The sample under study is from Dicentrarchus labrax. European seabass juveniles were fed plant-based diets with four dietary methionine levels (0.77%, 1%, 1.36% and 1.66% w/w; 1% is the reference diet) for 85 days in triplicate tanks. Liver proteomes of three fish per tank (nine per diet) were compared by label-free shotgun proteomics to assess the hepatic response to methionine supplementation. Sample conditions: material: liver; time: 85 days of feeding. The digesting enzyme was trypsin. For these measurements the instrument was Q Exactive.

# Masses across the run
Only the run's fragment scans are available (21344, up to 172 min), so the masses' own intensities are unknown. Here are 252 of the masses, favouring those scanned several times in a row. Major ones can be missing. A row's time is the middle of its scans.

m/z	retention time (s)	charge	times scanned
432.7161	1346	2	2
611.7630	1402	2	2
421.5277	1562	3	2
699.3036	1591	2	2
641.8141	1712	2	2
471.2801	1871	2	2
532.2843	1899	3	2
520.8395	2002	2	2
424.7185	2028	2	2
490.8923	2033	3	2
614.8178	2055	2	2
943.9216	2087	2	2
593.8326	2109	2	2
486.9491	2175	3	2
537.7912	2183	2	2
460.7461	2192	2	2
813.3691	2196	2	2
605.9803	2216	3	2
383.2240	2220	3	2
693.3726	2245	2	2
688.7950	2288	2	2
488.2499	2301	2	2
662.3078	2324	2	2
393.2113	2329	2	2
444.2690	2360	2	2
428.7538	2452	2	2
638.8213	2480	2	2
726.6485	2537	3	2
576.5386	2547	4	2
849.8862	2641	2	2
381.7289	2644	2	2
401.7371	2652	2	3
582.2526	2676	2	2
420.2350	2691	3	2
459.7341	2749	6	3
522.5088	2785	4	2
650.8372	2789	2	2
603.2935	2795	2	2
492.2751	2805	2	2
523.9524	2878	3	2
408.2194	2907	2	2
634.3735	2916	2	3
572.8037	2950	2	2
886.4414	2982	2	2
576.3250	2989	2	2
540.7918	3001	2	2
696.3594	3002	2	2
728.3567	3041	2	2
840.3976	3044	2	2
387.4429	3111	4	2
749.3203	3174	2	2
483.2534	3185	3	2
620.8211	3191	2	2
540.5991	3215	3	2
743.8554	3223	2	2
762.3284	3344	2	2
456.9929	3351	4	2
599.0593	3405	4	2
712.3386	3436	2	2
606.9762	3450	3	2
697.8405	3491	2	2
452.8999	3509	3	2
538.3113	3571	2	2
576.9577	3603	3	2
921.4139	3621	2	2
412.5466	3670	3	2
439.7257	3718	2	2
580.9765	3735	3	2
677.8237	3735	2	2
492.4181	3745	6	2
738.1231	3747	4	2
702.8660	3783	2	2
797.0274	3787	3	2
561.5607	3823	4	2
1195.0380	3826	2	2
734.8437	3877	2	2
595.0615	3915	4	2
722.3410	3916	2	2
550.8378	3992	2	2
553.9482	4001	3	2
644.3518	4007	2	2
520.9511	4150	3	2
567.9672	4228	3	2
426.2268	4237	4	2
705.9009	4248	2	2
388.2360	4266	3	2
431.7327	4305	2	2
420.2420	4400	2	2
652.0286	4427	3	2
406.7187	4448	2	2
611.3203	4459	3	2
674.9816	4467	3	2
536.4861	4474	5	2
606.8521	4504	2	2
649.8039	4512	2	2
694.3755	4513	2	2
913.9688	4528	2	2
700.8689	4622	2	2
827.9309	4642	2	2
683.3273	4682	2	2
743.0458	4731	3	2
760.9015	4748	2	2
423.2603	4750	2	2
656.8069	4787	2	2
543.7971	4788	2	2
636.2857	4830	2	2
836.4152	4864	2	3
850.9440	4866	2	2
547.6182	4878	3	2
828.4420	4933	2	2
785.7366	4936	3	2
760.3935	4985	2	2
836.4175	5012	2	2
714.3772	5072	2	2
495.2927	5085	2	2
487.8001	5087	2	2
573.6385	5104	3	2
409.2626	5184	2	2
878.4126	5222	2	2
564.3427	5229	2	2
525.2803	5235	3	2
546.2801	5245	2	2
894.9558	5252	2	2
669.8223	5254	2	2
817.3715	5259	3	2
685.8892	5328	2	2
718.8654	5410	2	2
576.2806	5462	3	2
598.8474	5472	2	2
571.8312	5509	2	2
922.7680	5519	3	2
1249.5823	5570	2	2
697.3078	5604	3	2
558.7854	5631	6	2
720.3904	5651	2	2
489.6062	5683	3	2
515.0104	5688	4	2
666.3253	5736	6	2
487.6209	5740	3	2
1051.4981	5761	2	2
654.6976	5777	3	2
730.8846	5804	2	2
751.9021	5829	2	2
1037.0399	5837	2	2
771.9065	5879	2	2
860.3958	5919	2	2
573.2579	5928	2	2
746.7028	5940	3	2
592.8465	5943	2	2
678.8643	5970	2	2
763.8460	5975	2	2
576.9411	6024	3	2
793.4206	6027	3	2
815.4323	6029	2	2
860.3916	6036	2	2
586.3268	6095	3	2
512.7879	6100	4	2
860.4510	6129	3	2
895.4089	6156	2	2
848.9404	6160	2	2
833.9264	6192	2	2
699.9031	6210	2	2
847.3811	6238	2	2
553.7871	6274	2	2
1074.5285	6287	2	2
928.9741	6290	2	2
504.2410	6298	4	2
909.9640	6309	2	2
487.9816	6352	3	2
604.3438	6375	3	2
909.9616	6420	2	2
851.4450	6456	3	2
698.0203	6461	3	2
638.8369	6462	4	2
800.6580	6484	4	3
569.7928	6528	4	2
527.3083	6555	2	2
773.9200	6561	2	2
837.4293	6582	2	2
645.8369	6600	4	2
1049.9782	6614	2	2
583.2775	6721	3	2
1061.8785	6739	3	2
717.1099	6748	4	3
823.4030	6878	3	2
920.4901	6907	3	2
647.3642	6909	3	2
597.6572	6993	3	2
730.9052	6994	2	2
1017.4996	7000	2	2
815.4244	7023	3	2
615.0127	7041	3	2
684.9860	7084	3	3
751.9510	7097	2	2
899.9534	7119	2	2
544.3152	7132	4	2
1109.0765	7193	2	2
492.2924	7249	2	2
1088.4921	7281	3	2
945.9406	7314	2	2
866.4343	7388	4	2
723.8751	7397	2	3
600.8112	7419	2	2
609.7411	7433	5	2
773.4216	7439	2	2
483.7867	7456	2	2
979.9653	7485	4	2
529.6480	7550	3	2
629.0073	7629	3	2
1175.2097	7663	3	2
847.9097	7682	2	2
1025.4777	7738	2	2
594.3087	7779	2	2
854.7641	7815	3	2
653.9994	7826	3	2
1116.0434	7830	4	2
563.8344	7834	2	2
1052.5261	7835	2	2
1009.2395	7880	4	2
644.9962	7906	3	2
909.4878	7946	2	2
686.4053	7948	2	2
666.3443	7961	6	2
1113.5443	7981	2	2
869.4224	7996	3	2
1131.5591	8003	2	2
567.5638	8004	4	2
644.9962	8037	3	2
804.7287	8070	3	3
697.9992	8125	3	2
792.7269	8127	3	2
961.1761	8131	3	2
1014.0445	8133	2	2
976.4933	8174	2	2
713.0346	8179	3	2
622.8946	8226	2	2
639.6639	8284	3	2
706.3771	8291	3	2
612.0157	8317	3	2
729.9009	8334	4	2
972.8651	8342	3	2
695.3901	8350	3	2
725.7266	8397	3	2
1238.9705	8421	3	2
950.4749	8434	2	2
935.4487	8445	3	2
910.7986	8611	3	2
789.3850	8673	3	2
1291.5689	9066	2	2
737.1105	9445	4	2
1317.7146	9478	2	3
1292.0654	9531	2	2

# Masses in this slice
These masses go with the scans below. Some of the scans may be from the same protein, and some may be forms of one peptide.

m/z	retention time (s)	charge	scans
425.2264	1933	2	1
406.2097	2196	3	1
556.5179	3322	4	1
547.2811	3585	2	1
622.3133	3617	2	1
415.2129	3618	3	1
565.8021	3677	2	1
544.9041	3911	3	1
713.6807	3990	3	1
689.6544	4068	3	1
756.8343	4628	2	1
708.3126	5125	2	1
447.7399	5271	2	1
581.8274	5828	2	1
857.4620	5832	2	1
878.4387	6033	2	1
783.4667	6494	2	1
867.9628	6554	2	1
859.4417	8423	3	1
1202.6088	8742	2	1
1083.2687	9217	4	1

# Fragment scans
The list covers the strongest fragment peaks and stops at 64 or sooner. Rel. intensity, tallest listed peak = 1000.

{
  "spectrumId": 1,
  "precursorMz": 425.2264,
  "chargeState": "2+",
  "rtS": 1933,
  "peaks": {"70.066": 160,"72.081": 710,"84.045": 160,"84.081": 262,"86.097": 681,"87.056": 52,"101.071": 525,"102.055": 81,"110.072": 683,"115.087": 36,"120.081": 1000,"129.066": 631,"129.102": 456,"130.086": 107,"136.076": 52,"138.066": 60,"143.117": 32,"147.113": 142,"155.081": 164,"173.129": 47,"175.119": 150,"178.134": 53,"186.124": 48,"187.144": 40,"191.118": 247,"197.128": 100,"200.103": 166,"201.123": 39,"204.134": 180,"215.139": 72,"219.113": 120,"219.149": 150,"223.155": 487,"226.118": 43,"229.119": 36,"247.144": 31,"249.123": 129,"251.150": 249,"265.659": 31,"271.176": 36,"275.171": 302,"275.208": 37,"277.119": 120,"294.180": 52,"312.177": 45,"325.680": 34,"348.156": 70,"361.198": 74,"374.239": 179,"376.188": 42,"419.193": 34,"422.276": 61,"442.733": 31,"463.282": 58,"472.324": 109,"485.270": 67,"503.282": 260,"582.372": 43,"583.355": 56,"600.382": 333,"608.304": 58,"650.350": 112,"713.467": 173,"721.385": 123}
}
Interpretation: GAAFEVAGK (99%)
From: Aminoacyl tRNA synthetase complex interacting multifunctional protein 1a (aimp1a, A0A8C4EKV3)
Assigned peaks: 72.081 [Imm-V] | 84.045 [Imm-E-H2O] | 84.081 [Imm-K-NH3] | 101.071 [a2] | 102.055 [Imm-E] | 120.081 [Imm-F] | 129.066 [b2] | 129.102 [y1-H2O] | 130.086 [y1-NH3] | 147.113 [y1] | 186.124 [y2-H2O] | 191.118 [AF-CO internal] | 200.103 [b3] | 201.123 [EV-CO internal] | 204.134 [y2] | 219.113 [AF internal] | 229.119 [EV internal] | 249.123 [FE-CO internal] | 275.171 [y3] | 277.119 [FE internal] | 325.680 [y6++] | 348.156 [AFE internal] | 361.198 [y7++] | 374.239 [y4] | 376.188 [FEV internal] | 419.193 [AAFE internal] | 485.270 [y5-H2O] | 503.282 [y5] | 650.350 [y6] | 721.385 [y7]

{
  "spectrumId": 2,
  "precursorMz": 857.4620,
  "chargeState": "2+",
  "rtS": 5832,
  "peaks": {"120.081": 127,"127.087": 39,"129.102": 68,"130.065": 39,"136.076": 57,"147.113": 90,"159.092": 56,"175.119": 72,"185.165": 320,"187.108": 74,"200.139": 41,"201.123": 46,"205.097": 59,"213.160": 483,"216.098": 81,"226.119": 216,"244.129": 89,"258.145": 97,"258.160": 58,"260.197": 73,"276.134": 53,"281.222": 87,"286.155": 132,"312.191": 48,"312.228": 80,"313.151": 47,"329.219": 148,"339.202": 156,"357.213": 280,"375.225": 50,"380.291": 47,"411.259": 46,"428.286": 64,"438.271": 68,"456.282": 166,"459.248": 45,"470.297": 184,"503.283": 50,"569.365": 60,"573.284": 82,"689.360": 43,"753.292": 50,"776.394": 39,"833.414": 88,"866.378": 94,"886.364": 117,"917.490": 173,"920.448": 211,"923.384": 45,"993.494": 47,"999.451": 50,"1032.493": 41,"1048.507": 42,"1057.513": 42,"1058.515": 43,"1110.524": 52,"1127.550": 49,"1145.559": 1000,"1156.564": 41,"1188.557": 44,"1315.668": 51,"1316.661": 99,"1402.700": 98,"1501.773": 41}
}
Interpretation: VIVSGLPQSGSWQDLK (99%)
From: Splicing factor, arginine/serine-rich 1 (A0A8C4ICC4)
Assigned peaks: 129.102 [y1-H2O] | 147.113 [y1] | 159.092 [Imm-W] | 185.165 [a2] | 187.108 [VS internal] | 213.160 [b2] | 216.098 [QS internal] | 226.119 [PQ internal] | 244.129 [VSG internal] | 258.145 [SGL internal] | 260.197 [y2] | 312.228 [b3] | 313.151 [PQS internal] | 339.202 [LPQ internal] | 357.213 [y3-H2O] | 375.225 [y3] | 428.286 [a5] | 438.271 [b5-H2O] | 456.282 [b5] | 503.283 [y4] | 569.365 [b6] | 573.284 [y10++] | 689.360 [y5] | 776.394 [y6] | 833.414 [y7] | 920.448 [y8] | 1048.507 [y9] | 1127.550 [y10-H2O] | 1145.559 [y10] | 1315.668 [y12] | 1402.700 [y13] | 1501.773 [y14]

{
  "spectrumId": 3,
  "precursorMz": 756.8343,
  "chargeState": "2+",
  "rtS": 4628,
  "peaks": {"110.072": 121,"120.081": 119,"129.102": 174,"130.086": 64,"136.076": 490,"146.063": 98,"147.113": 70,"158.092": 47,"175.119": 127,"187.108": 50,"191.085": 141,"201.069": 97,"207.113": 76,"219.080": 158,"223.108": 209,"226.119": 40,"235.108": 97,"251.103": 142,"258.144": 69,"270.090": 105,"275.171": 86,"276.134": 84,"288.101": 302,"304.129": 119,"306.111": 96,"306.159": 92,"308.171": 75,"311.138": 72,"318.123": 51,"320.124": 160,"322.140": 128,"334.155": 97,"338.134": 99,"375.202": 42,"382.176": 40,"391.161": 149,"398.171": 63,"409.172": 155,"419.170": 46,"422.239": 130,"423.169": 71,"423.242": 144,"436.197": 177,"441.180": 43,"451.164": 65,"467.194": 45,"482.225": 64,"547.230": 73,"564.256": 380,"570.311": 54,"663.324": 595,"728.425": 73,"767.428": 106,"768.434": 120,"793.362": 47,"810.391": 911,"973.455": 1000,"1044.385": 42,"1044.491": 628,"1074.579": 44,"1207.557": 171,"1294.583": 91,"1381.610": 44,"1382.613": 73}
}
Interpretation: MSSYAYFVQTC[Carbamidomethyl]R (99%)
From: HMG box domain-containing protein (LOC127363815, A0A8P4JXV2)
Assigned peaks: 120.081 [Imm-F] | 136.076 [Imm-Y] | 158.092 [y1-NH3] | 175.119 [y1] | 191.085 [a2] | 201.069 [b2-H2O] | 207.113 [YA-CO internal] | 219.080 [b2] | 223.108 [SY-CO internal] | 235.108 [YA internal] | 251.103 [SY internal] | 288.101 [b3-H2O] | 304.129 [SYA-H2O internal] | 306.111 [b3] | 311.138 [YF internal] | 318.123 [y2-NH3] | 320.124 [SSY-H2O internal] | 322.140 [SYA internal] | 338.134 [SSY internal] | 375.202 [FVQ internal] | 382.176 [AYF internal] | 398.171 [YAY internal] | 409.172 [SSYA internal] | 419.170 [y3-NH3] | 436.197 [y3] | 451.164 [b4-H2O] | 547.230 [y4-NH3] | 564.256 [y4] | 663.324 [y5] | 793.362 [y6-NH3] | 810.391 [y6] | 973.455 [y7] | 1044.491 [y8] | 1207.557 [y9] | 1294.583 [y10] | 1381.610 [y11] | 1382.613 [y11 13C]

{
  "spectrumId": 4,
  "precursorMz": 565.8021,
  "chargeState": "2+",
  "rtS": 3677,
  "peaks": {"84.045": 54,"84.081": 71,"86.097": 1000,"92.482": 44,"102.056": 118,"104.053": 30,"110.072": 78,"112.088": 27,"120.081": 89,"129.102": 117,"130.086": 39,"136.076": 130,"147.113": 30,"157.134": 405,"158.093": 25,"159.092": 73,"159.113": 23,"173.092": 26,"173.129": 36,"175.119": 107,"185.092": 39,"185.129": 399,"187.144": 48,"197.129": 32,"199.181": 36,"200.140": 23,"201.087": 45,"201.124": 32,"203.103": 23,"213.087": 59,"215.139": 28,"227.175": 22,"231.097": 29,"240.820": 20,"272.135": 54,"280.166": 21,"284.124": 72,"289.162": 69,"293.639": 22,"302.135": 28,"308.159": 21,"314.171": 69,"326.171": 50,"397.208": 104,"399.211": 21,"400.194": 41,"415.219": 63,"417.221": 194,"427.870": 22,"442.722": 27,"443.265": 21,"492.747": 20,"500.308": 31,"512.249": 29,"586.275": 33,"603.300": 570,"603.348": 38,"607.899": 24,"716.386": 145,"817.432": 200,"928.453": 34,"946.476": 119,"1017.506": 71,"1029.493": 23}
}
Interpretation: LAETIWQNR (99%)
From: Signal transducer and activator of transcription (A0A8P4GV56)
Assigned peaks: 84.045 [Imm-E-H2O] | 86.097 [Imm-L/I] | 102.056 [Imm-E] | 112.088 [Imm-R-NH3] | 157.134 [a2] | 158.093 [y1-NH3] | 159.092 [Imm-W] | 173.092 [AE-CO internal] | 175.119 [y1] | 185.129 [b2] | 187.144 [TI-CO internal] | 197.129 [TI-H2O internal] | 201.087 [AE internal] | 203.103 [ET-CO internal] | 213.087 [ET-H2O internal] | 215.139 [TI internal] | 231.097 [ET internal] | 272.135 [y2-NH3] | 284.124 [AET-H2O internal] | 289.162 [y2] | 293.639 [y4-NH3++] | 302.135 [AET internal] | 314.171 [b3] | 397.208 [b4-H2O] | 399.211 [y3-H2O] | 400.194 [y3-NH3] | 415.219 [b4] | 417.221 [y3] | 586.275 [y4-NH3] | 603.300 [y4] | 716.386 [y5] | 817.432 [y6] | 946.476 [y7] | 1017.506 [y8]

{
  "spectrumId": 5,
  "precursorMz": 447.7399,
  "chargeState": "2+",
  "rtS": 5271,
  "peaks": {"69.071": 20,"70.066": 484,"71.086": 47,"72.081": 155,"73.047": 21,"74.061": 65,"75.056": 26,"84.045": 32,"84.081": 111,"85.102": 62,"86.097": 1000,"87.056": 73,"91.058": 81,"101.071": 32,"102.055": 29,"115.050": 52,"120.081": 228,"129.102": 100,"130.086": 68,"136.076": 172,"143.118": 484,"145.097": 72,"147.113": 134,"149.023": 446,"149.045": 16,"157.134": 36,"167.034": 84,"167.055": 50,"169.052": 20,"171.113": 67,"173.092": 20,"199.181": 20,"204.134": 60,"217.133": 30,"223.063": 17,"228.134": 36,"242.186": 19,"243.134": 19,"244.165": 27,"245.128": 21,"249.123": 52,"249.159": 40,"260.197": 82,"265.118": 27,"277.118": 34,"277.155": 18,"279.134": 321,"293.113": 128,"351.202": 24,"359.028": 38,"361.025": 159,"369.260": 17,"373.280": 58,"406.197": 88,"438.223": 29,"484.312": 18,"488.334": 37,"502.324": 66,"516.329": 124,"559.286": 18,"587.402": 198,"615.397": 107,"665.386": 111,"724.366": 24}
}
Interpretation: GIFEPFGK (90%)
From: RNA binding motif protein 39b (LOC127377285, A0A8C4HCT9)
Assigned peaks: 70.066 [Imm-P] | 84.045 [Imm-E-H2O] | 84.081 [Imm-K-NH3] | 86.097 [Imm-L/I] | 102.055 [Imm-E] | 120.081 [Imm-F] | 129.102 [y1-H2O] | 130.086 [y1-NH3] | 143.118 [a2] | 147.113 [y1] | 171.113 [b2] | 204.134 [y2] | 217.133 [PF-CO internal] | 245.128 [PF internal] | 249.123 [FE-CO internal] | 277.118 [FE internal] | 351.202 [y3] | 559.286 [y5-H2O] | 724.366 [y6]
Likely also present: GGLYELLK [z=2] - 115.050 [b2] | 228.134 [b3] | 260.197 [y2] | 373.280 [y3] | 502.324 [y4] | 665.386 [y5]

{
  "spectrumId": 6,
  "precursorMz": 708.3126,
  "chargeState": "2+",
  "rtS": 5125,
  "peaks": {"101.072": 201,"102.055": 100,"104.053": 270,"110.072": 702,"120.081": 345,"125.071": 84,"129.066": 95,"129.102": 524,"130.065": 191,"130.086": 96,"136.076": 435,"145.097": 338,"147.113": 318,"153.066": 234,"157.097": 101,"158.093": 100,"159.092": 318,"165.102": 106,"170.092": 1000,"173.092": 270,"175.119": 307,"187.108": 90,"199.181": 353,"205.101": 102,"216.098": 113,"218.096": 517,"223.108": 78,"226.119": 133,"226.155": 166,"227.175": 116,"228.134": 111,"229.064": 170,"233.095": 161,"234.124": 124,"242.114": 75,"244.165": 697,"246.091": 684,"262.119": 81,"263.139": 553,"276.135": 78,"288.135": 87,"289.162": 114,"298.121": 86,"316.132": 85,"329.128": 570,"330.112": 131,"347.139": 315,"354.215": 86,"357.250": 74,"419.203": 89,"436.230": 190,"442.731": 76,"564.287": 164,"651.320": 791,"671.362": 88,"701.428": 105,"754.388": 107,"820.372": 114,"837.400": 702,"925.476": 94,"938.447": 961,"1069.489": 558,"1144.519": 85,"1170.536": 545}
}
Interpretation: NMTMTWSQFNR (99%)
From: Signal transducer and activator of transcription (A0A8P4GV56)
Assigned peaks: 101.072 [Imm-Q] | 104.053 [Imm-M] | 120.081 [Imm-F] | 158.093 [y1-NH3] | 159.092 [Imm-W] | 175.119 [y1] | 205.101 [MT-CO internal] | 216.098 [SQ internal] | 218.096 [a2] | 229.064 [b2-NH3] | 233.095 [MT internal] | 234.124 [FN-CO internal] | 246.091 [b2] | 262.119 [FN internal] | 276.135 [QF internal] | 288.135 [TW internal] | 289.162 [y2] | 329.128 [b3-H2O] | 330.112 [b3-NH3] | 347.139 [b3] | 419.203 [y6++] | 436.230 [y3] | 564.287 [y4] | 651.320 [y5] | 820.372 [y6-NH3] | 837.400 [y6] | 938.447 [y7] | 1069.489 [y8] | 1170.536 [y9]

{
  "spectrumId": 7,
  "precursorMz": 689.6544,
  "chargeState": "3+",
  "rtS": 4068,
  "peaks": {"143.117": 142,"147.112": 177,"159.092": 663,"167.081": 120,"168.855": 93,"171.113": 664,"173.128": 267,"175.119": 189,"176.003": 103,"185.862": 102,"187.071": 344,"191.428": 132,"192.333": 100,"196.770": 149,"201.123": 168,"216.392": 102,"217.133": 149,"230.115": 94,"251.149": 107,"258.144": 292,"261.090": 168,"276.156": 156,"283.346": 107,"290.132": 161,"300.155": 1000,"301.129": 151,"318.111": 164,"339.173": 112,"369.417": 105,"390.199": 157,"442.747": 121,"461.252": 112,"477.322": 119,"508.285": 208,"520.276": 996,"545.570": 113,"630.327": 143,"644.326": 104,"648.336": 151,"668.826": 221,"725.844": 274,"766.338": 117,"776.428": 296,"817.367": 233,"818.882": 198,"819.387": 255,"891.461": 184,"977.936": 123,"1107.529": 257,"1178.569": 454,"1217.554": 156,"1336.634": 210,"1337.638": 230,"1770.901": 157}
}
Interpretation: LGEMWNGTASEDKQPFEK (99%)
From: HMG box domain-containing protein (LOC127363815, A0A8P4JXV2)
Assigned peaks: 143.117 [a2] | 147.112 [y1] | 159.092 [Imm-W] | 171.113 [b2] | 187.071 [GE internal] | 230.115 [GTA internal] | 258.144 [y2-H2O] | 261.090 [EM internal] | 276.156 [y2] | 300.155 [b3] | 301.129 [WN internal] | 318.111 [GEM internal] | 520.276 [y4] | 630.327 [y5-H2O] | 648.336 [y5] | 668.826 [y12++] | 725.844 [y13++] | 776.428 [y6] | 818.882 [y14++] | 819.387 [y14++ 13C] | 891.461 [y7] | 1107.529 [y9] | 1178.569 [y10] | 1336.634 [y12] | 1337.638 [y12 13C]

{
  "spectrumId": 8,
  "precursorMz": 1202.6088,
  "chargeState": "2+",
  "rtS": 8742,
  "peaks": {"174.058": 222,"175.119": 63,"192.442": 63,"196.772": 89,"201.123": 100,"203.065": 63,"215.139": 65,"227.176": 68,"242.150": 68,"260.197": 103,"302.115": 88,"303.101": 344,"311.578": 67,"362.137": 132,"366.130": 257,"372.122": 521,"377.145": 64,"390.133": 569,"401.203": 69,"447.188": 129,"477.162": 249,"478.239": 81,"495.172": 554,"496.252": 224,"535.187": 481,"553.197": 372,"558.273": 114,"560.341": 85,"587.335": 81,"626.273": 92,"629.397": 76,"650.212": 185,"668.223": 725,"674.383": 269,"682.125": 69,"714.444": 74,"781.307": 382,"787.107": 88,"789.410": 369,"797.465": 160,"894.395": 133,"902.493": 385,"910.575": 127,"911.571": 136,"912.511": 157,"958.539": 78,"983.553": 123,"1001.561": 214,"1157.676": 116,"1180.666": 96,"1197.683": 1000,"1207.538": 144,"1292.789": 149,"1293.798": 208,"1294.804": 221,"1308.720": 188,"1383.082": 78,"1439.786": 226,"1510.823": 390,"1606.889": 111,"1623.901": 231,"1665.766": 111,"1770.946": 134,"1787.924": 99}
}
Interpretation: [Acetyl]-MESYDILANQPVVIDNGSGVIK (99%)
From: Beta-centractin (actr1b, A0A8P4K144)
Assigned peaks: 174.058 [b1] | 227.176 [IL internal] | 260.197 [y2] | 303.101 [b2] | 362.137 [a3] | 366.130 [SYD internal] | 372.122 [b3-H2O] | 390.133 [b3] | 495.172 [ESYD internal] | 535.187 [b4-H2O] | 553.197 [b4] | 560.341 [y6] | 650.212 [b5-H2O] | 668.223 [b5] | 674.383 [y7] | 781.307 [b6] | 789.410 [y8] | 894.395 [b7] | 902.493 [y9] | 983.553 [y10-H2O] | 1001.561 [y10] | 1180.666 [y12-NH3] | 1197.683 [y12] | 1207.538 [b10] | 1308.720 [y13-NH3] | 1439.786 [y14] | 1510.823 [y15] | 1606.889 [y16-NH3] | 1623.901 [y16]

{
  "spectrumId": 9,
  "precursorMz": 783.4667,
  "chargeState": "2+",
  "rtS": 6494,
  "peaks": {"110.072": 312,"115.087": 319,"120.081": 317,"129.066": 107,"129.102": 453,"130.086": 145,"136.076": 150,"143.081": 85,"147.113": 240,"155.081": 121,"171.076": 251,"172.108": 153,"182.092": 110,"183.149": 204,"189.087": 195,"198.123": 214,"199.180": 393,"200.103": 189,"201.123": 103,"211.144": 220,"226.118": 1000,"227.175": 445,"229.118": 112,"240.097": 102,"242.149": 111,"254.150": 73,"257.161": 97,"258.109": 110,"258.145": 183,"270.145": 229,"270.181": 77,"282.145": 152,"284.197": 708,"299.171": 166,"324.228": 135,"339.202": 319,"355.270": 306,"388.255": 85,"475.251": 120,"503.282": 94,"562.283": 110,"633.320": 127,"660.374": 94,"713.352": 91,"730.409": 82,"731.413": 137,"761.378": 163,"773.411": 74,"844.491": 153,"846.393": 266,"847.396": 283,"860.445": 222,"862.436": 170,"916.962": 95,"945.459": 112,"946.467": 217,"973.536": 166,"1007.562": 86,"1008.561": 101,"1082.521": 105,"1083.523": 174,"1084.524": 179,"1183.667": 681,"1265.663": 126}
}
Interpretation: LLGVPIIVQASQAEK (99%)
From: RNA binding motif protein 39b (LOC127377285, A0A8C4HCT9)
Assigned peaks: 129.102 [y1-H2O] | 130.086 [y1-NH3] | 147.113 [y1] | 199.180 [a2] | 227.175 [b2] | 254.150 [GVP internal] | 258.145 [y2-H2O] | 270.181 [LGV internal] | 284.197 [b3] | 299.171 [VQA internal] | 324.228 [PII internal] | 475.251 [y4] | 562.283 [y5] | 633.320 [y6] | 761.378 [y7] | 860.445 [y8] | 973.536 [y9] | 1183.667 [y11]

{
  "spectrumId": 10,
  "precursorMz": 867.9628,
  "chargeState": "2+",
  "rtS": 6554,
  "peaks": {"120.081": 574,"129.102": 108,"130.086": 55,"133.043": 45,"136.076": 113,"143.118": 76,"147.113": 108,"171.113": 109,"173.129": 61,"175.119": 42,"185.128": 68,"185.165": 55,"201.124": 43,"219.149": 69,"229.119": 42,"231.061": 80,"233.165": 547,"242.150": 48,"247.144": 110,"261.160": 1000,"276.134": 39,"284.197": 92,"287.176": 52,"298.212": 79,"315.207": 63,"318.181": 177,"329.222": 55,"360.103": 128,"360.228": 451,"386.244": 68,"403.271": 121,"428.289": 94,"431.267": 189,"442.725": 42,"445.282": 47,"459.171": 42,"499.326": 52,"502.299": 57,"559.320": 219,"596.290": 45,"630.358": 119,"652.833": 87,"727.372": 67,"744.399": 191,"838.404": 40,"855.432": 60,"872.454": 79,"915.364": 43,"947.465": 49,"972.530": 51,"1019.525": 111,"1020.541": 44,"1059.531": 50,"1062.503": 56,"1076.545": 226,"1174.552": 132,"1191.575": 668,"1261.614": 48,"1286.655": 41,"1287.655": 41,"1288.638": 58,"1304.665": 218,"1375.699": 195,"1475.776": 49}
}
Interpretation: LFVALN[Deamidated]GFQNAGNQLK (99%)
From: Very long-chain specific acyl-CoA dehydrogenase, mitochondrial (acadvl, A0A8C4NIA6)
Assigned peaks: 120.081 [Imm-F] | 129.102 [y1-H2O] | 130.086 [y1-NH3] | 143.118 [VA-CO internal] | 147.113 [y1] | 171.113 [VA internal] | 185.128 [AL internal] | 201.124 [LN[Deamidated]-CO internal] | 219.149 [FV-CO internal] | 229.119 [LN[Deamidated] internal] | 233.165 [a2] | 242.150 [QL internal] | 247.144 [FV internal] | 261.160 [b2] | 276.134 [FQ internal] | 284.197 [VAL internal] | 318.181 [FVA internal] | 360.228 [b3] | 403.271 [a4] | 431.267 [b4] | 502.299 [y4] | 559.320 [y5] | 596.290 [y11++] | 630.358 [y6] | 652.833 [y12++] | 727.372 [y7-NH3] | 744.399 [y7] | 855.432 [y8-NH3] | 872.454 [y8] | 1019.525 [y9] | 1059.531 [y10-NH3] | 1076.545 [y10] | 1174.552 [y11-NH3] | 1191.575 [y11] | 1304.665 [y12] | 1375.699 [y13]

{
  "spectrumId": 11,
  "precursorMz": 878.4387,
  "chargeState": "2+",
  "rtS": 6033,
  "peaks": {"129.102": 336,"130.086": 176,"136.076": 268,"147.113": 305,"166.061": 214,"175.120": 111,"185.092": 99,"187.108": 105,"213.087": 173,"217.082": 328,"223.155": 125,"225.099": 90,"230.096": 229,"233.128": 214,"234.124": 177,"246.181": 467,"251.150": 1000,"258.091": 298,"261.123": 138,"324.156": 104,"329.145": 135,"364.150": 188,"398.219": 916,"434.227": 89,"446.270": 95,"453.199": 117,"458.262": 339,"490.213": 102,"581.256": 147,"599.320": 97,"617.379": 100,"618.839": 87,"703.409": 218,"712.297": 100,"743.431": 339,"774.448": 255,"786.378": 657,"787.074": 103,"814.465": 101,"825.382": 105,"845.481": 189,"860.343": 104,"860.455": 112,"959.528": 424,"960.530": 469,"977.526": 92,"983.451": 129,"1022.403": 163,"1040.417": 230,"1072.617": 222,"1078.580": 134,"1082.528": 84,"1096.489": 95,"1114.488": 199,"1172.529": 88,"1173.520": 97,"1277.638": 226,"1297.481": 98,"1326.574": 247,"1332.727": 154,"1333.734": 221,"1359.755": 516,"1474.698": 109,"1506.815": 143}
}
Interpretation: ALPPEEQMISAMPDVK (90%)
From: Protein phosphatase 1G (ppm1g, A0A8C4E8W5)
Assigned peaks: 129.102 [y1-H2O] | 130.086 [y1-NH3] | 147.113 [y1] | 246.181 [y2] | 458.262 [y4] | 786.378 [y14++] | 860.455 [y8] | 1474.698 [y13]
Likely also present: IHFPLATYAPVISAEK [z=2] - 251.150 [b2] | 398.219 [b3] | 434.227 [y4] | 743.431 [y7] | 814.465 [y8] | 977.526 [y9] | 1078.580 [y10] | 1359.755 [y13] | 1506.815 [y14]

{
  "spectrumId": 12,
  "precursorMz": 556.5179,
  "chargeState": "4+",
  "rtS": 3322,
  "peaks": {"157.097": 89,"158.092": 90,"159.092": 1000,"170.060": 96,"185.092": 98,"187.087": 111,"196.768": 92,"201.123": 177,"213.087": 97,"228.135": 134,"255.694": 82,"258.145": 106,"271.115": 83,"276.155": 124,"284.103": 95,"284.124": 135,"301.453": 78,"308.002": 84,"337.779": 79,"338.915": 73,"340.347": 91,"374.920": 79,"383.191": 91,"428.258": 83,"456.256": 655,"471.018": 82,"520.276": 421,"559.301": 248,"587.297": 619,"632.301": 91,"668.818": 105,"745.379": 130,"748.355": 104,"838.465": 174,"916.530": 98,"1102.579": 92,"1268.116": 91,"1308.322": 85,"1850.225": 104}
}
Against scan 7, this peptide measures about 156.10 Da heavier. Shared peaks include scan 7's y2, y4 and y12++. Moved by the same mass: that scan's b3 to 456.256 (b4 here).
Interpretation: RLGEMWNGTASEDKQPFEK (90%)
From: HMG box domain-containing protein (LOC127363815, A0A8P4JXV2)
Assigned peaks: 159.092 [Imm-W] | 258.145 [y2-H2O] | 276.155 [y2] | 428.258 [a4] | 456.256 [b4] | 520.276 [y4] | 559.301 [a5] | 587.297 [b5] | 668.818 [y12++]

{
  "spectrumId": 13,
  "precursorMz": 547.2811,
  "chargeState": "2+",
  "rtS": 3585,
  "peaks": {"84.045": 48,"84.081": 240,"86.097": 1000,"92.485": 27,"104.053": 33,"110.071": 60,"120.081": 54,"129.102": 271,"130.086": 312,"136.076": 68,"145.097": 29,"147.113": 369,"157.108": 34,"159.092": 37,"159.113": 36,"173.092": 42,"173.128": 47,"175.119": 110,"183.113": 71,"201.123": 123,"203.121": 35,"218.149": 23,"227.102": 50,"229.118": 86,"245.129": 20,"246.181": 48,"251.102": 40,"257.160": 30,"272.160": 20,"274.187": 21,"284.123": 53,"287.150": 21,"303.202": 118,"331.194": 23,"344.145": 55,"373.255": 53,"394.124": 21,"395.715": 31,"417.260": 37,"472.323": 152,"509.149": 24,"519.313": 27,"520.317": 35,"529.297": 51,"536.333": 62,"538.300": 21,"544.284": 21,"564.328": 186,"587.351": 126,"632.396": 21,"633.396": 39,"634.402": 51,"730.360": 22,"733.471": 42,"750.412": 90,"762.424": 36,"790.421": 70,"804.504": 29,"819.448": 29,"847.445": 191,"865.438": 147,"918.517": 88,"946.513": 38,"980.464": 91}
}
Interpretation: IDDYDVVVR (99%)
From: CMP-N-acetylneuraminate-beta-1,4-galactoside alpha-2,3-sialyltransferase (st3gal3b, A0A8C4EPT1)
Assigned peaks: 86.097 [Imm-L/I] | 136.076 [Imm-Y] | 157.108 [y1-H2O] | 175.119 [y1] | 201.123 [a2] | 229.118 [b2] | 257.160 [y2-NH3] | 274.187 [y2] | 344.145 [b3] | 373.255 [y3] | 394.124 [DDY internal] | 472.323 [y4] | 509.149 [DDYD internal] | 587.351 [y5] | 750.412 [y6] | 865.438 [y7] | 980.464 [y8]
Likely also present: RFLFPEGVK [z=2] - 147.113 [y1] | 246.181 [y2] | 303.202 [y3] | 417.260 [b3] | 529.297 [y5] | 564.328 [b4] | 790.421 [b6] | 847.445 [b7] | 946.513 [b8]

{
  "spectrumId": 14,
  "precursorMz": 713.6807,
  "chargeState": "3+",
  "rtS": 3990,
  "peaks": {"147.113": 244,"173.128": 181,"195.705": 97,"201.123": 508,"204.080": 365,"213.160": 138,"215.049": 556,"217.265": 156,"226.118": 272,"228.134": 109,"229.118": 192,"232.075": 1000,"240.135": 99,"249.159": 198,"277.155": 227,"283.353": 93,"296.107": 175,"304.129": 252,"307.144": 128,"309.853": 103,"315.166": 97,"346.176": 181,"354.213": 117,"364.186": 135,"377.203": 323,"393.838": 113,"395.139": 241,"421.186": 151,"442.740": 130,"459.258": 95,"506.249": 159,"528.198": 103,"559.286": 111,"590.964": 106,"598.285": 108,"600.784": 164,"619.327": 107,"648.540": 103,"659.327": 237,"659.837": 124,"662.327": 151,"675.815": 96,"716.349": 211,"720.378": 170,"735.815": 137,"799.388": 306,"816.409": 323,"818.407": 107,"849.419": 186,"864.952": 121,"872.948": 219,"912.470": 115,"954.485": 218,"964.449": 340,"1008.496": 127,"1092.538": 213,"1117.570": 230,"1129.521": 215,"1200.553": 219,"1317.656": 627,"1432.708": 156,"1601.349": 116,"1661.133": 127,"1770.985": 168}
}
Interpretation: AC[Carbamidomethyl]YLSLNPQKDETLETEK (99%)
From: Beta-centractin (actr1b, A0A8P4K144)
Assigned peaks: 147.113 [y1] | 173.128 [LS-CO internal] | 201.123 [LS internal] | 204.080 [a2] | 226.118 [PQ internal] | 228.134 [LN internal] | 232.075 [b2] | 249.159 [YL-CO internal] | 277.155 [YL internal] | 315.166 [SLN internal] | 346.176 [YLS-H2O internal] | 354.213 [PQK internal] | 364.186 [YLS internal] | 377.203 [y3] | 395.139 [b3] | 506.249 [y4] | 598.285 [PQKDE internal] | 619.327 [y5] | 659.327 [y11++] | 716.349 [y12++] | 720.378 [y6] | 816.409 [y14++] | 849.419 [y7] | 872.948 [y15++] | 954.485 [y16++] | 964.449 [y8] | 1092.538 [y9] | 1317.656 [y11]

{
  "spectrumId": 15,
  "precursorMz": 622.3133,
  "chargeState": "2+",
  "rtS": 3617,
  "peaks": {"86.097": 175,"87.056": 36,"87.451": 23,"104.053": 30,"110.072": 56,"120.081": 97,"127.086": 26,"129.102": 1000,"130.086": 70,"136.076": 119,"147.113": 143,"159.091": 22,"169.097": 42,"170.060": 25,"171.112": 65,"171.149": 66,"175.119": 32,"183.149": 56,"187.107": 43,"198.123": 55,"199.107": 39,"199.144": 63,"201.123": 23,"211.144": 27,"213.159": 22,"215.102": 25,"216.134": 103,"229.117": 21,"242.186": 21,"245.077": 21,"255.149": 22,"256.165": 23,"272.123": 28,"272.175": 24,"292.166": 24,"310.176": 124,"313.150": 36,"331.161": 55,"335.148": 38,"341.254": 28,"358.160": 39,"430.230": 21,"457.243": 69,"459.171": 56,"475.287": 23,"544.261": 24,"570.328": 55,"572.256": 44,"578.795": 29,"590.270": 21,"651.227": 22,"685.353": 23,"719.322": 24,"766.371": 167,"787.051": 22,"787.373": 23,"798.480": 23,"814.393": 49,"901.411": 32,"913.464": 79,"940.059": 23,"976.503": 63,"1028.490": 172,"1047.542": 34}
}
Interpretation: SKDVEDLFYK (99%)
From: a variant or close relative of Splicing factor, arginine/serine-rich 1 (A0A8C4ICC4)
Assigned peaks: 86.097 [Imm-L/I] | 120.081 [Imm-F] | 129.102 [y1-H2O] | 130.086 [y1-NH3] | 136.076 [Imm-Y] | 147.113 [y1] | 198.123 [b2-H2O] | 199.107 [b2-NH3] | 216.134 [b2] | 292.166 [y2-H2O] | 310.176 [y2] | 313.150 [b3-H2O] | 331.161 [b3] | 358.160 [EDL internal] | 430.230 [b4] | 457.243 [y3] | 459.171 [DVED internal] | 570.328 [y4] | 578.795 [y9++] | 685.353 [y5] | 787.373 [b7] | 814.393 [y6] | 913.464 [y7] | 1028.490 [y8]

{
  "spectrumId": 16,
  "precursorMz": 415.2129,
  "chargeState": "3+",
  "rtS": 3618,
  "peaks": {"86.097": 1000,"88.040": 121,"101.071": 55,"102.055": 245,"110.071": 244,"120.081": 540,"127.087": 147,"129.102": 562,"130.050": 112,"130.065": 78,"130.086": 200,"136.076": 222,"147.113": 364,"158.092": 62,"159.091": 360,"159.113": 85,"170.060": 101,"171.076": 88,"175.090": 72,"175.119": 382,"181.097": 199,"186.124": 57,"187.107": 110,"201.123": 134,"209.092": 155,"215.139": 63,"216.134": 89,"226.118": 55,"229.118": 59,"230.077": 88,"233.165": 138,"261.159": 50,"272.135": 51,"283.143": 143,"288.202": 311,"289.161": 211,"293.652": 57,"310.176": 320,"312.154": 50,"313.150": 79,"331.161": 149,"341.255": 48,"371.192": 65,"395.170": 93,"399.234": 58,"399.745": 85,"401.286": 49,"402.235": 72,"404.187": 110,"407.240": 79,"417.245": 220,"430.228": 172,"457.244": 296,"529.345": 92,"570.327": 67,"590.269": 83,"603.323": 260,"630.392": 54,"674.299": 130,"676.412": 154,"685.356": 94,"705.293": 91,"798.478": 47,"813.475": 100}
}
The same neutral mass as scan 15, at another charge and at about the same time. The peaks in common include that scan's b2, b3, b4, y1, y2, y3, y4 and y5.
Interpretation: SKDVEDLFYK (99%)
From: a variant or close relative of Splicing factor, arginine/serine-rich 1 (A0A8C4ICC4)
Assigned peaks: 86.097 [Imm-L/I] | 88.040 [Imm-D] | 102.055 [Imm-E] | 120.081 [Imm-F] | 129.102 [y1-H2O] | 130.086 [y1-NH3] | 136.076 [Imm-Y] | 147.113 [y1] | 216.134 [b2] | 310.176 [y2] | 313.150 [b3-H2O] | 331.161 [b3] | 402.235 [a4] | 430.228 [b4] | 457.244 [y3] | 570.327 [y4] | 674.299 [b6] | 685.356 [y5]

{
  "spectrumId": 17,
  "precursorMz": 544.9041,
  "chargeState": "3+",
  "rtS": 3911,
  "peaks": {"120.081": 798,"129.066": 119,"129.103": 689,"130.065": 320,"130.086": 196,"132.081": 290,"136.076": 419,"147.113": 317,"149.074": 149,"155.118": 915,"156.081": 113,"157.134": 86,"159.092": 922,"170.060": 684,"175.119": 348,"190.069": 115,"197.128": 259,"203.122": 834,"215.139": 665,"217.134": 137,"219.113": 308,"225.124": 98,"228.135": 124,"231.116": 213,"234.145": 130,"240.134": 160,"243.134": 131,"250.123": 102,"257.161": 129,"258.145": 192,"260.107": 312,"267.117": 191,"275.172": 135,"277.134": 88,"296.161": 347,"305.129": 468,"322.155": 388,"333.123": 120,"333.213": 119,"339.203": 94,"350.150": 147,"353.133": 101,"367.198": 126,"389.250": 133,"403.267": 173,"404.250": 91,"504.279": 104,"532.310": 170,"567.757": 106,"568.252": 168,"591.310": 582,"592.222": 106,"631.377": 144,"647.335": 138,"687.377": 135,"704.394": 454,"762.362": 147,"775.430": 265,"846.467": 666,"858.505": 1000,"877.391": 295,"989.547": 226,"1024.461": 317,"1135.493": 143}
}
Interpretation: WYMQFDDDEKQK (99%)
From: AP complex subunit sigma (ap2s1, A0A8P4KF07)
Assigned peaks: 120.081 [Imm-F] | 129.103 [y1-H2O] | 130.086 [y1-NH3] | 136.076 [Imm-Y] | 147.113 [y1] | 159.092 [Imm-W] | 257.161 [y2-H2O] | 258.145 [y2-NH3] | 275.172 [y2] | 322.155 [a2] | 350.150 [b2] | 403.267 [y3] | 532.310 [y4] | 567.757 [y9-H2O++] | 568.252 [y9-NH3++] | 592.222 [b4-NH3] | 647.335 [y5] | 762.362 [y6] | 877.391 [y7] | 1024.461 [y8] | 1135.493 [y9-NH3]
Likely also present: VMGGINLAVSK [z=2] - 231.116 [b2] | 234.145 [y2] | 333.213 [y3] | 404.250 [y4] | 631.377 [y6] | 858.505 [y9] | 989.547 [y10]

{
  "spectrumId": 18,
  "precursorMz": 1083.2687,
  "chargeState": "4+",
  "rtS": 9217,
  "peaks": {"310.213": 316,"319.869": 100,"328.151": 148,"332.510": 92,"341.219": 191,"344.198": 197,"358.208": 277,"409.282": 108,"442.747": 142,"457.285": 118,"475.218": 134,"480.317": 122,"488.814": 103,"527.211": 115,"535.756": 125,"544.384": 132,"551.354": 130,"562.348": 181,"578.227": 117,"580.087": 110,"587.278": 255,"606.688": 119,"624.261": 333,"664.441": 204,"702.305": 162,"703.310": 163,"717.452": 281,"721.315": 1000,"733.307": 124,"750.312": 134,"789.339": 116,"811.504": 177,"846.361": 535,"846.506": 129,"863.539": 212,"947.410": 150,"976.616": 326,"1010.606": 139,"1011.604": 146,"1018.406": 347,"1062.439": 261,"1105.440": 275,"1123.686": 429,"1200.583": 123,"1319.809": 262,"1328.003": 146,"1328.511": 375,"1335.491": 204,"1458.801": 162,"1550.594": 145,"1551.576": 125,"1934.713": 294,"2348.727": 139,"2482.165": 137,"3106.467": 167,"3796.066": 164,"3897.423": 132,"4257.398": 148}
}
Interpretation: not identified

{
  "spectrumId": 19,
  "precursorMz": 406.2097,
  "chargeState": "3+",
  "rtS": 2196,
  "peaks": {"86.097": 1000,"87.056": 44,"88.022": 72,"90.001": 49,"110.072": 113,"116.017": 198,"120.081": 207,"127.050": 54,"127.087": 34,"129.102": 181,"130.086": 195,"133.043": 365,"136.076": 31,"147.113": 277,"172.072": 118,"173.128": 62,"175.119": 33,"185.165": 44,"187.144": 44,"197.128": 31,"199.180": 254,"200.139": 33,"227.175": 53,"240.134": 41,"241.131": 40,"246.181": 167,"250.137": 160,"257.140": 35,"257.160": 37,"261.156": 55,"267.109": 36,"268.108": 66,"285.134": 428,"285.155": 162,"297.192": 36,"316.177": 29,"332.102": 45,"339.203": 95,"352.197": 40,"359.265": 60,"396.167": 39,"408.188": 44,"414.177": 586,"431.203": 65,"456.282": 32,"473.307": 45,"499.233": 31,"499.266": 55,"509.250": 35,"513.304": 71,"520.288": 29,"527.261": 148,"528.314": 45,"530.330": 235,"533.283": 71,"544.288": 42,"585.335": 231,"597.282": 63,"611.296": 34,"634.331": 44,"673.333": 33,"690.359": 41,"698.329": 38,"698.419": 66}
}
Interpretation: FHEIC[Carbamidomethyl]GNLVK (99%)
From: RETREG1-3/ARL6IP-like N-terminal reticulon-homology domain-containing protein (A0A8P4K5Q2)
Assigned peaks: 86.097 [Imm-L/I] | 87.056 [Imm-N] | 110.072 [Imm-H] | 120.081 [Imm-F] | 129.102 [y1-H2O] | 130.086 [y1-NH3] | 133.043 [Imm-C(cam)] | 147.113 [y1] | 172.072 [GN internal] | 246.181 [y2] | 257.140 [a2] | 267.109 [HE internal] | 285.134 [b2] | 285.155 [GNL internal] | 332.102 [C[Carbamidomethyl]GN internal] | 359.265 [y3] | 396.167 [b3-H2O] | 414.177 [b3] | 456.282 [y4-NH3] | 473.307 [y4] | 499.266 [a4] | 509.250 [b4-H2O] | 513.304 [y5-NH3] | 527.261 [b4] | 530.330 [y5] | 673.333 [y6-NH3] | 690.359 [y6]

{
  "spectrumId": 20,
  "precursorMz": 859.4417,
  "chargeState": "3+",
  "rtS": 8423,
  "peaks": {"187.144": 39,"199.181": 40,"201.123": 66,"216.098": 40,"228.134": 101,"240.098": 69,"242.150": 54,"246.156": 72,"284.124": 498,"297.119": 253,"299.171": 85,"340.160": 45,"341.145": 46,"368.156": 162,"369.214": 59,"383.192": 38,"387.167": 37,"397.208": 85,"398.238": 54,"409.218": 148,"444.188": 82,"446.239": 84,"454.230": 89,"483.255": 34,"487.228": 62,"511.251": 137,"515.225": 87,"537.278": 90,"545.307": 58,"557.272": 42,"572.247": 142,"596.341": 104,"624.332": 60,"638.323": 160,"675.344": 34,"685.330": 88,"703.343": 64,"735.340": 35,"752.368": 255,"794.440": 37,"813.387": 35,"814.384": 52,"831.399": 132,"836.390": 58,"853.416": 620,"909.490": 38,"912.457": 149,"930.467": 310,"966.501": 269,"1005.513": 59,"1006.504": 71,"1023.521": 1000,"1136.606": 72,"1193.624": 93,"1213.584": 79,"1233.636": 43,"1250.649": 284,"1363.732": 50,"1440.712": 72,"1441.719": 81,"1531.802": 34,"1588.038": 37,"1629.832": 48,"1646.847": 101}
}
Interpretation: EQGAFGLQVPADLGGLGLTNTQYAR (99%)
From: Very long-chain specific acyl-CoA dehydrogenase, mitochondrial (acadvl, A0A8C4NIA6)
Assigned peaks: 216.098 [TN internal] | 228.134 [QV internal] | 240.098 [b2-H2O] | 242.150 [LQ internal] | 246.156 [y2] | 284.124 [PAD internal] | 297.119 [b3-H2O] | 299.171 [GLQ internal] | 368.156 [b4-H2O] | 383.192 [VPAD internal] | 397.208 [PADL internal] | 398.238 [GLQV internal] | 409.218 [y3] | 446.239 [FGLQ internal] | 454.230 [PADLG internal] | 511.251 [PADLGG internal] | 515.225 [b5-H2O] | 537.278 [y4] | 572.247 [b6-H2O] | 638.323 [y5] | 675.344 [a7] | 685.330 [b7-H2O] | 703.343 [b7] | 735.340 [y6-NH3] | 752.368 [y6] | 813.387 [b8-H2O] | 831.399 [b8] | 836.390 [y7-NH3] | 853.416 [y7] | 912.457 [b9-H2O] | 930.467 [b9] | 966.501 [y8] | 1005.513 [y9-H2O] | 1006.504 [y9-NH3] | 1023.521 [y9] | 1136.606 [y10] | 1193.624 [y11] | 1213.584 [b12] | 1250.649 [y12] | 1363.732 [y13] | 1440.712 [b15] | 1441.719 [b15 13C] | 1629.832 [y16-NH3] | 1646.847 [y16]

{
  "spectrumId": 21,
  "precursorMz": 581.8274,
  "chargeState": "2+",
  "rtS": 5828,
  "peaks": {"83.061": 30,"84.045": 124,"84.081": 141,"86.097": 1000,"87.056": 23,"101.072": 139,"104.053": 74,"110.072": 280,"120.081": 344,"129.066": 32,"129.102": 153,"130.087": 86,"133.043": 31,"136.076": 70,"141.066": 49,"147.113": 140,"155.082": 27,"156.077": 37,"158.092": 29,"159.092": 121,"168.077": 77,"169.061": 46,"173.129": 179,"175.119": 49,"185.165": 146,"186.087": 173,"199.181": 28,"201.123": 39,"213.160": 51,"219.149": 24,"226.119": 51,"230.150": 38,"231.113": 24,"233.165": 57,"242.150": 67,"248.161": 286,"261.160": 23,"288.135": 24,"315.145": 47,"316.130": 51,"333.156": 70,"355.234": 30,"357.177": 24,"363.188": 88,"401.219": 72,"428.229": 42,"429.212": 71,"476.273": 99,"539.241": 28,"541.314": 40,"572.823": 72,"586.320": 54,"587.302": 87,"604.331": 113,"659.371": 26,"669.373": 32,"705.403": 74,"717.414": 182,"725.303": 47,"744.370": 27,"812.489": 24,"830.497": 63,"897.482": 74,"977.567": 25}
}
Interpretation: QGFLLQLDTK (99%)
From: CMP-N-acetylneuraminate-beta-1,4-galactoside alpha-2,3-sialyltransferase (st3gal3b, A0A8C4EPT1)
Assigned peaks: 84.045 [Imm-Q-NH3] | 84.081 [Imm-K-NH3] | 86.097 [Imm-L/I] | 101.072 [a1] | 120.081 [Imm-F] | 129.102 [y1-H2O] | 130.087 [y1-NH3] | 147.113 [y1] | 158.092 [a2] | 168.077 [b2-H2O] | 169.061 [b2-NH3] | 186.087 [b2] | 230.150 [y2-H2O] | 233.165 [FL-CO internal] | 242.150 [LQ internal] | 248.161 [y2] | 261.160 [FL internal] | 315.145 [b3-H2O] | 316.130 [b3-NH3] | 333.156 [b3] | 355.234 [LLQ internal] | 357.177 [QLD internal] | 363.188 [y3] | 428.229 [b4-H2O] | 429.212 [b4-NH3] | 476.273 [y4] | 541.314 [b5-H2O] | 572.823 [parent-H2O++] | 586.320 [y5-H2O] | 587.302 [y5-NH3] | 604.331 [y5] | 669.373 [b6-H2O] | 717.414 [y6] | 812.489 [y7-H2O] | 830.497 [y7] | 897.482 [b8-H2O] | 977.567 [y8]

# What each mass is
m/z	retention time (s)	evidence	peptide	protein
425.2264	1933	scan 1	GAAFEVAGK	aimp1a
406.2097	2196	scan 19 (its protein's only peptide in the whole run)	FHEIC[Carbamidomethyl]GNLVK	RETREG1-3/ARL6IP-like N-terminal reticulon-homology domain-containing protein (A0A8P4K5Q2) (rests on one peptide)
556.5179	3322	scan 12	RLGEMWNGTASEDKQPFEK	HMG box domain-containing protein (A0A8P4JXV2)
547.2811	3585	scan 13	IDDYDVVVR	st3gal3b
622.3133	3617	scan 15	SKDVEDLFYK	a variant or close relative of Splicing factor, arginine/serine-rich 1 (A0A8C4ICC4)
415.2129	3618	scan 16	SKDVEDLFYK	a variant or close relative of Splicing factor, arginine/serine-rich 1 (A0A8C4ICC4)
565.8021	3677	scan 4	LAETIWQNR	Signal transducer and activator of transcription (A0A8P4GV56)
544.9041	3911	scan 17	WYMQFDDDEKQK	ap2s1
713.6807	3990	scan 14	AC[Carbamidomethyl]YLSLNPQKDETLETEK	actr1b
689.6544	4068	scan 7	LGEMWNGTASEDKQPFEK	HMG box domain-containing protein (A0A8P4JXV2)
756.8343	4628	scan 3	MSSYAYFVQTC[Carbamidomethyl]R	HMG box domain-containing protein (A0A8P4JXV2)
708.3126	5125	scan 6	NMTMTWSQFNR	Signal transducer and activator of transcription (A0A8P4GV56)
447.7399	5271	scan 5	GIFEPFGK	RNA binding motif protein 39b (A0A8C4HCT9)
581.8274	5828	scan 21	QGFLLQLDTK	st3gal3b
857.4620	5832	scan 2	VIVSGLPQSGSWQDLK	Splicing factor, arginine/serine-rich 1 (A0A8C4ICC4)
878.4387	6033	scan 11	ALPPEEQMISAMPDVK	ppm1g
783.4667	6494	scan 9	LLGVPIIVQASQAEK	RNA binding motif protein 39b (A0A8C4HCT9)
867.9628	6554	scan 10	LFVALN[Deamidated]GFQNAGNQLK	acadvl
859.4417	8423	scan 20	EQGAFGLQVPADLGGLGLTNTQYAR	acadvl
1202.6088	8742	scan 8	[Acetyl]-MESYDILANQPVVIDNGSGVIK	actr1b
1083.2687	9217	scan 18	unassigned	-

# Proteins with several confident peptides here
- Scans 2, 15 and 16: 2 peptides of Splicing factor, arginine/serine-rich 1 (A0A8C4ICC4) or of its close relatives.
- Scans 3, 7 and 12: 3 peptides of HMG box domain-containing protein (LOC127363815, A0A8P4JXV2). These scans cover residues 12-23 and 127-145 of its 206 residues.
- Scans 4 and 6: 2 peptides of Signal transducer and activator of transcription (A0A8P4GV56). These scans cover residues 284-292 and 552-562 of its 788 residues.
- Scans 5 and 9: 2 peptides of RNA binding motif protein 39b (LOC127377285, A0A8C4HCT9). These scans cover residues 168-182 and 218-225 of its 501 residues.
- Scans 8 and 14: 2 peptides of Beta-centractin (actr1b, A0A8P4K144). These scans cover residues 1-22 and 221-238 of its 376 residues.
- Scans 10 and 20: 2 peptides of Very long-chain specific acyl-CoA dehydrogenase, mitochondrial (acadvl, A0A8C4NIA6). These scans cover residues 138-162 and 470-485 of its 655 residues.
- Scans 13 and 21: 2 peptides of CMP-N-acetylneuraminate-beta-1,4-galactoside alpha-2,3-sialyltransferase (st3gal3b, A0A8C4EPT1). These scans cover residues 76-85 and 194-202 of its 391 residues.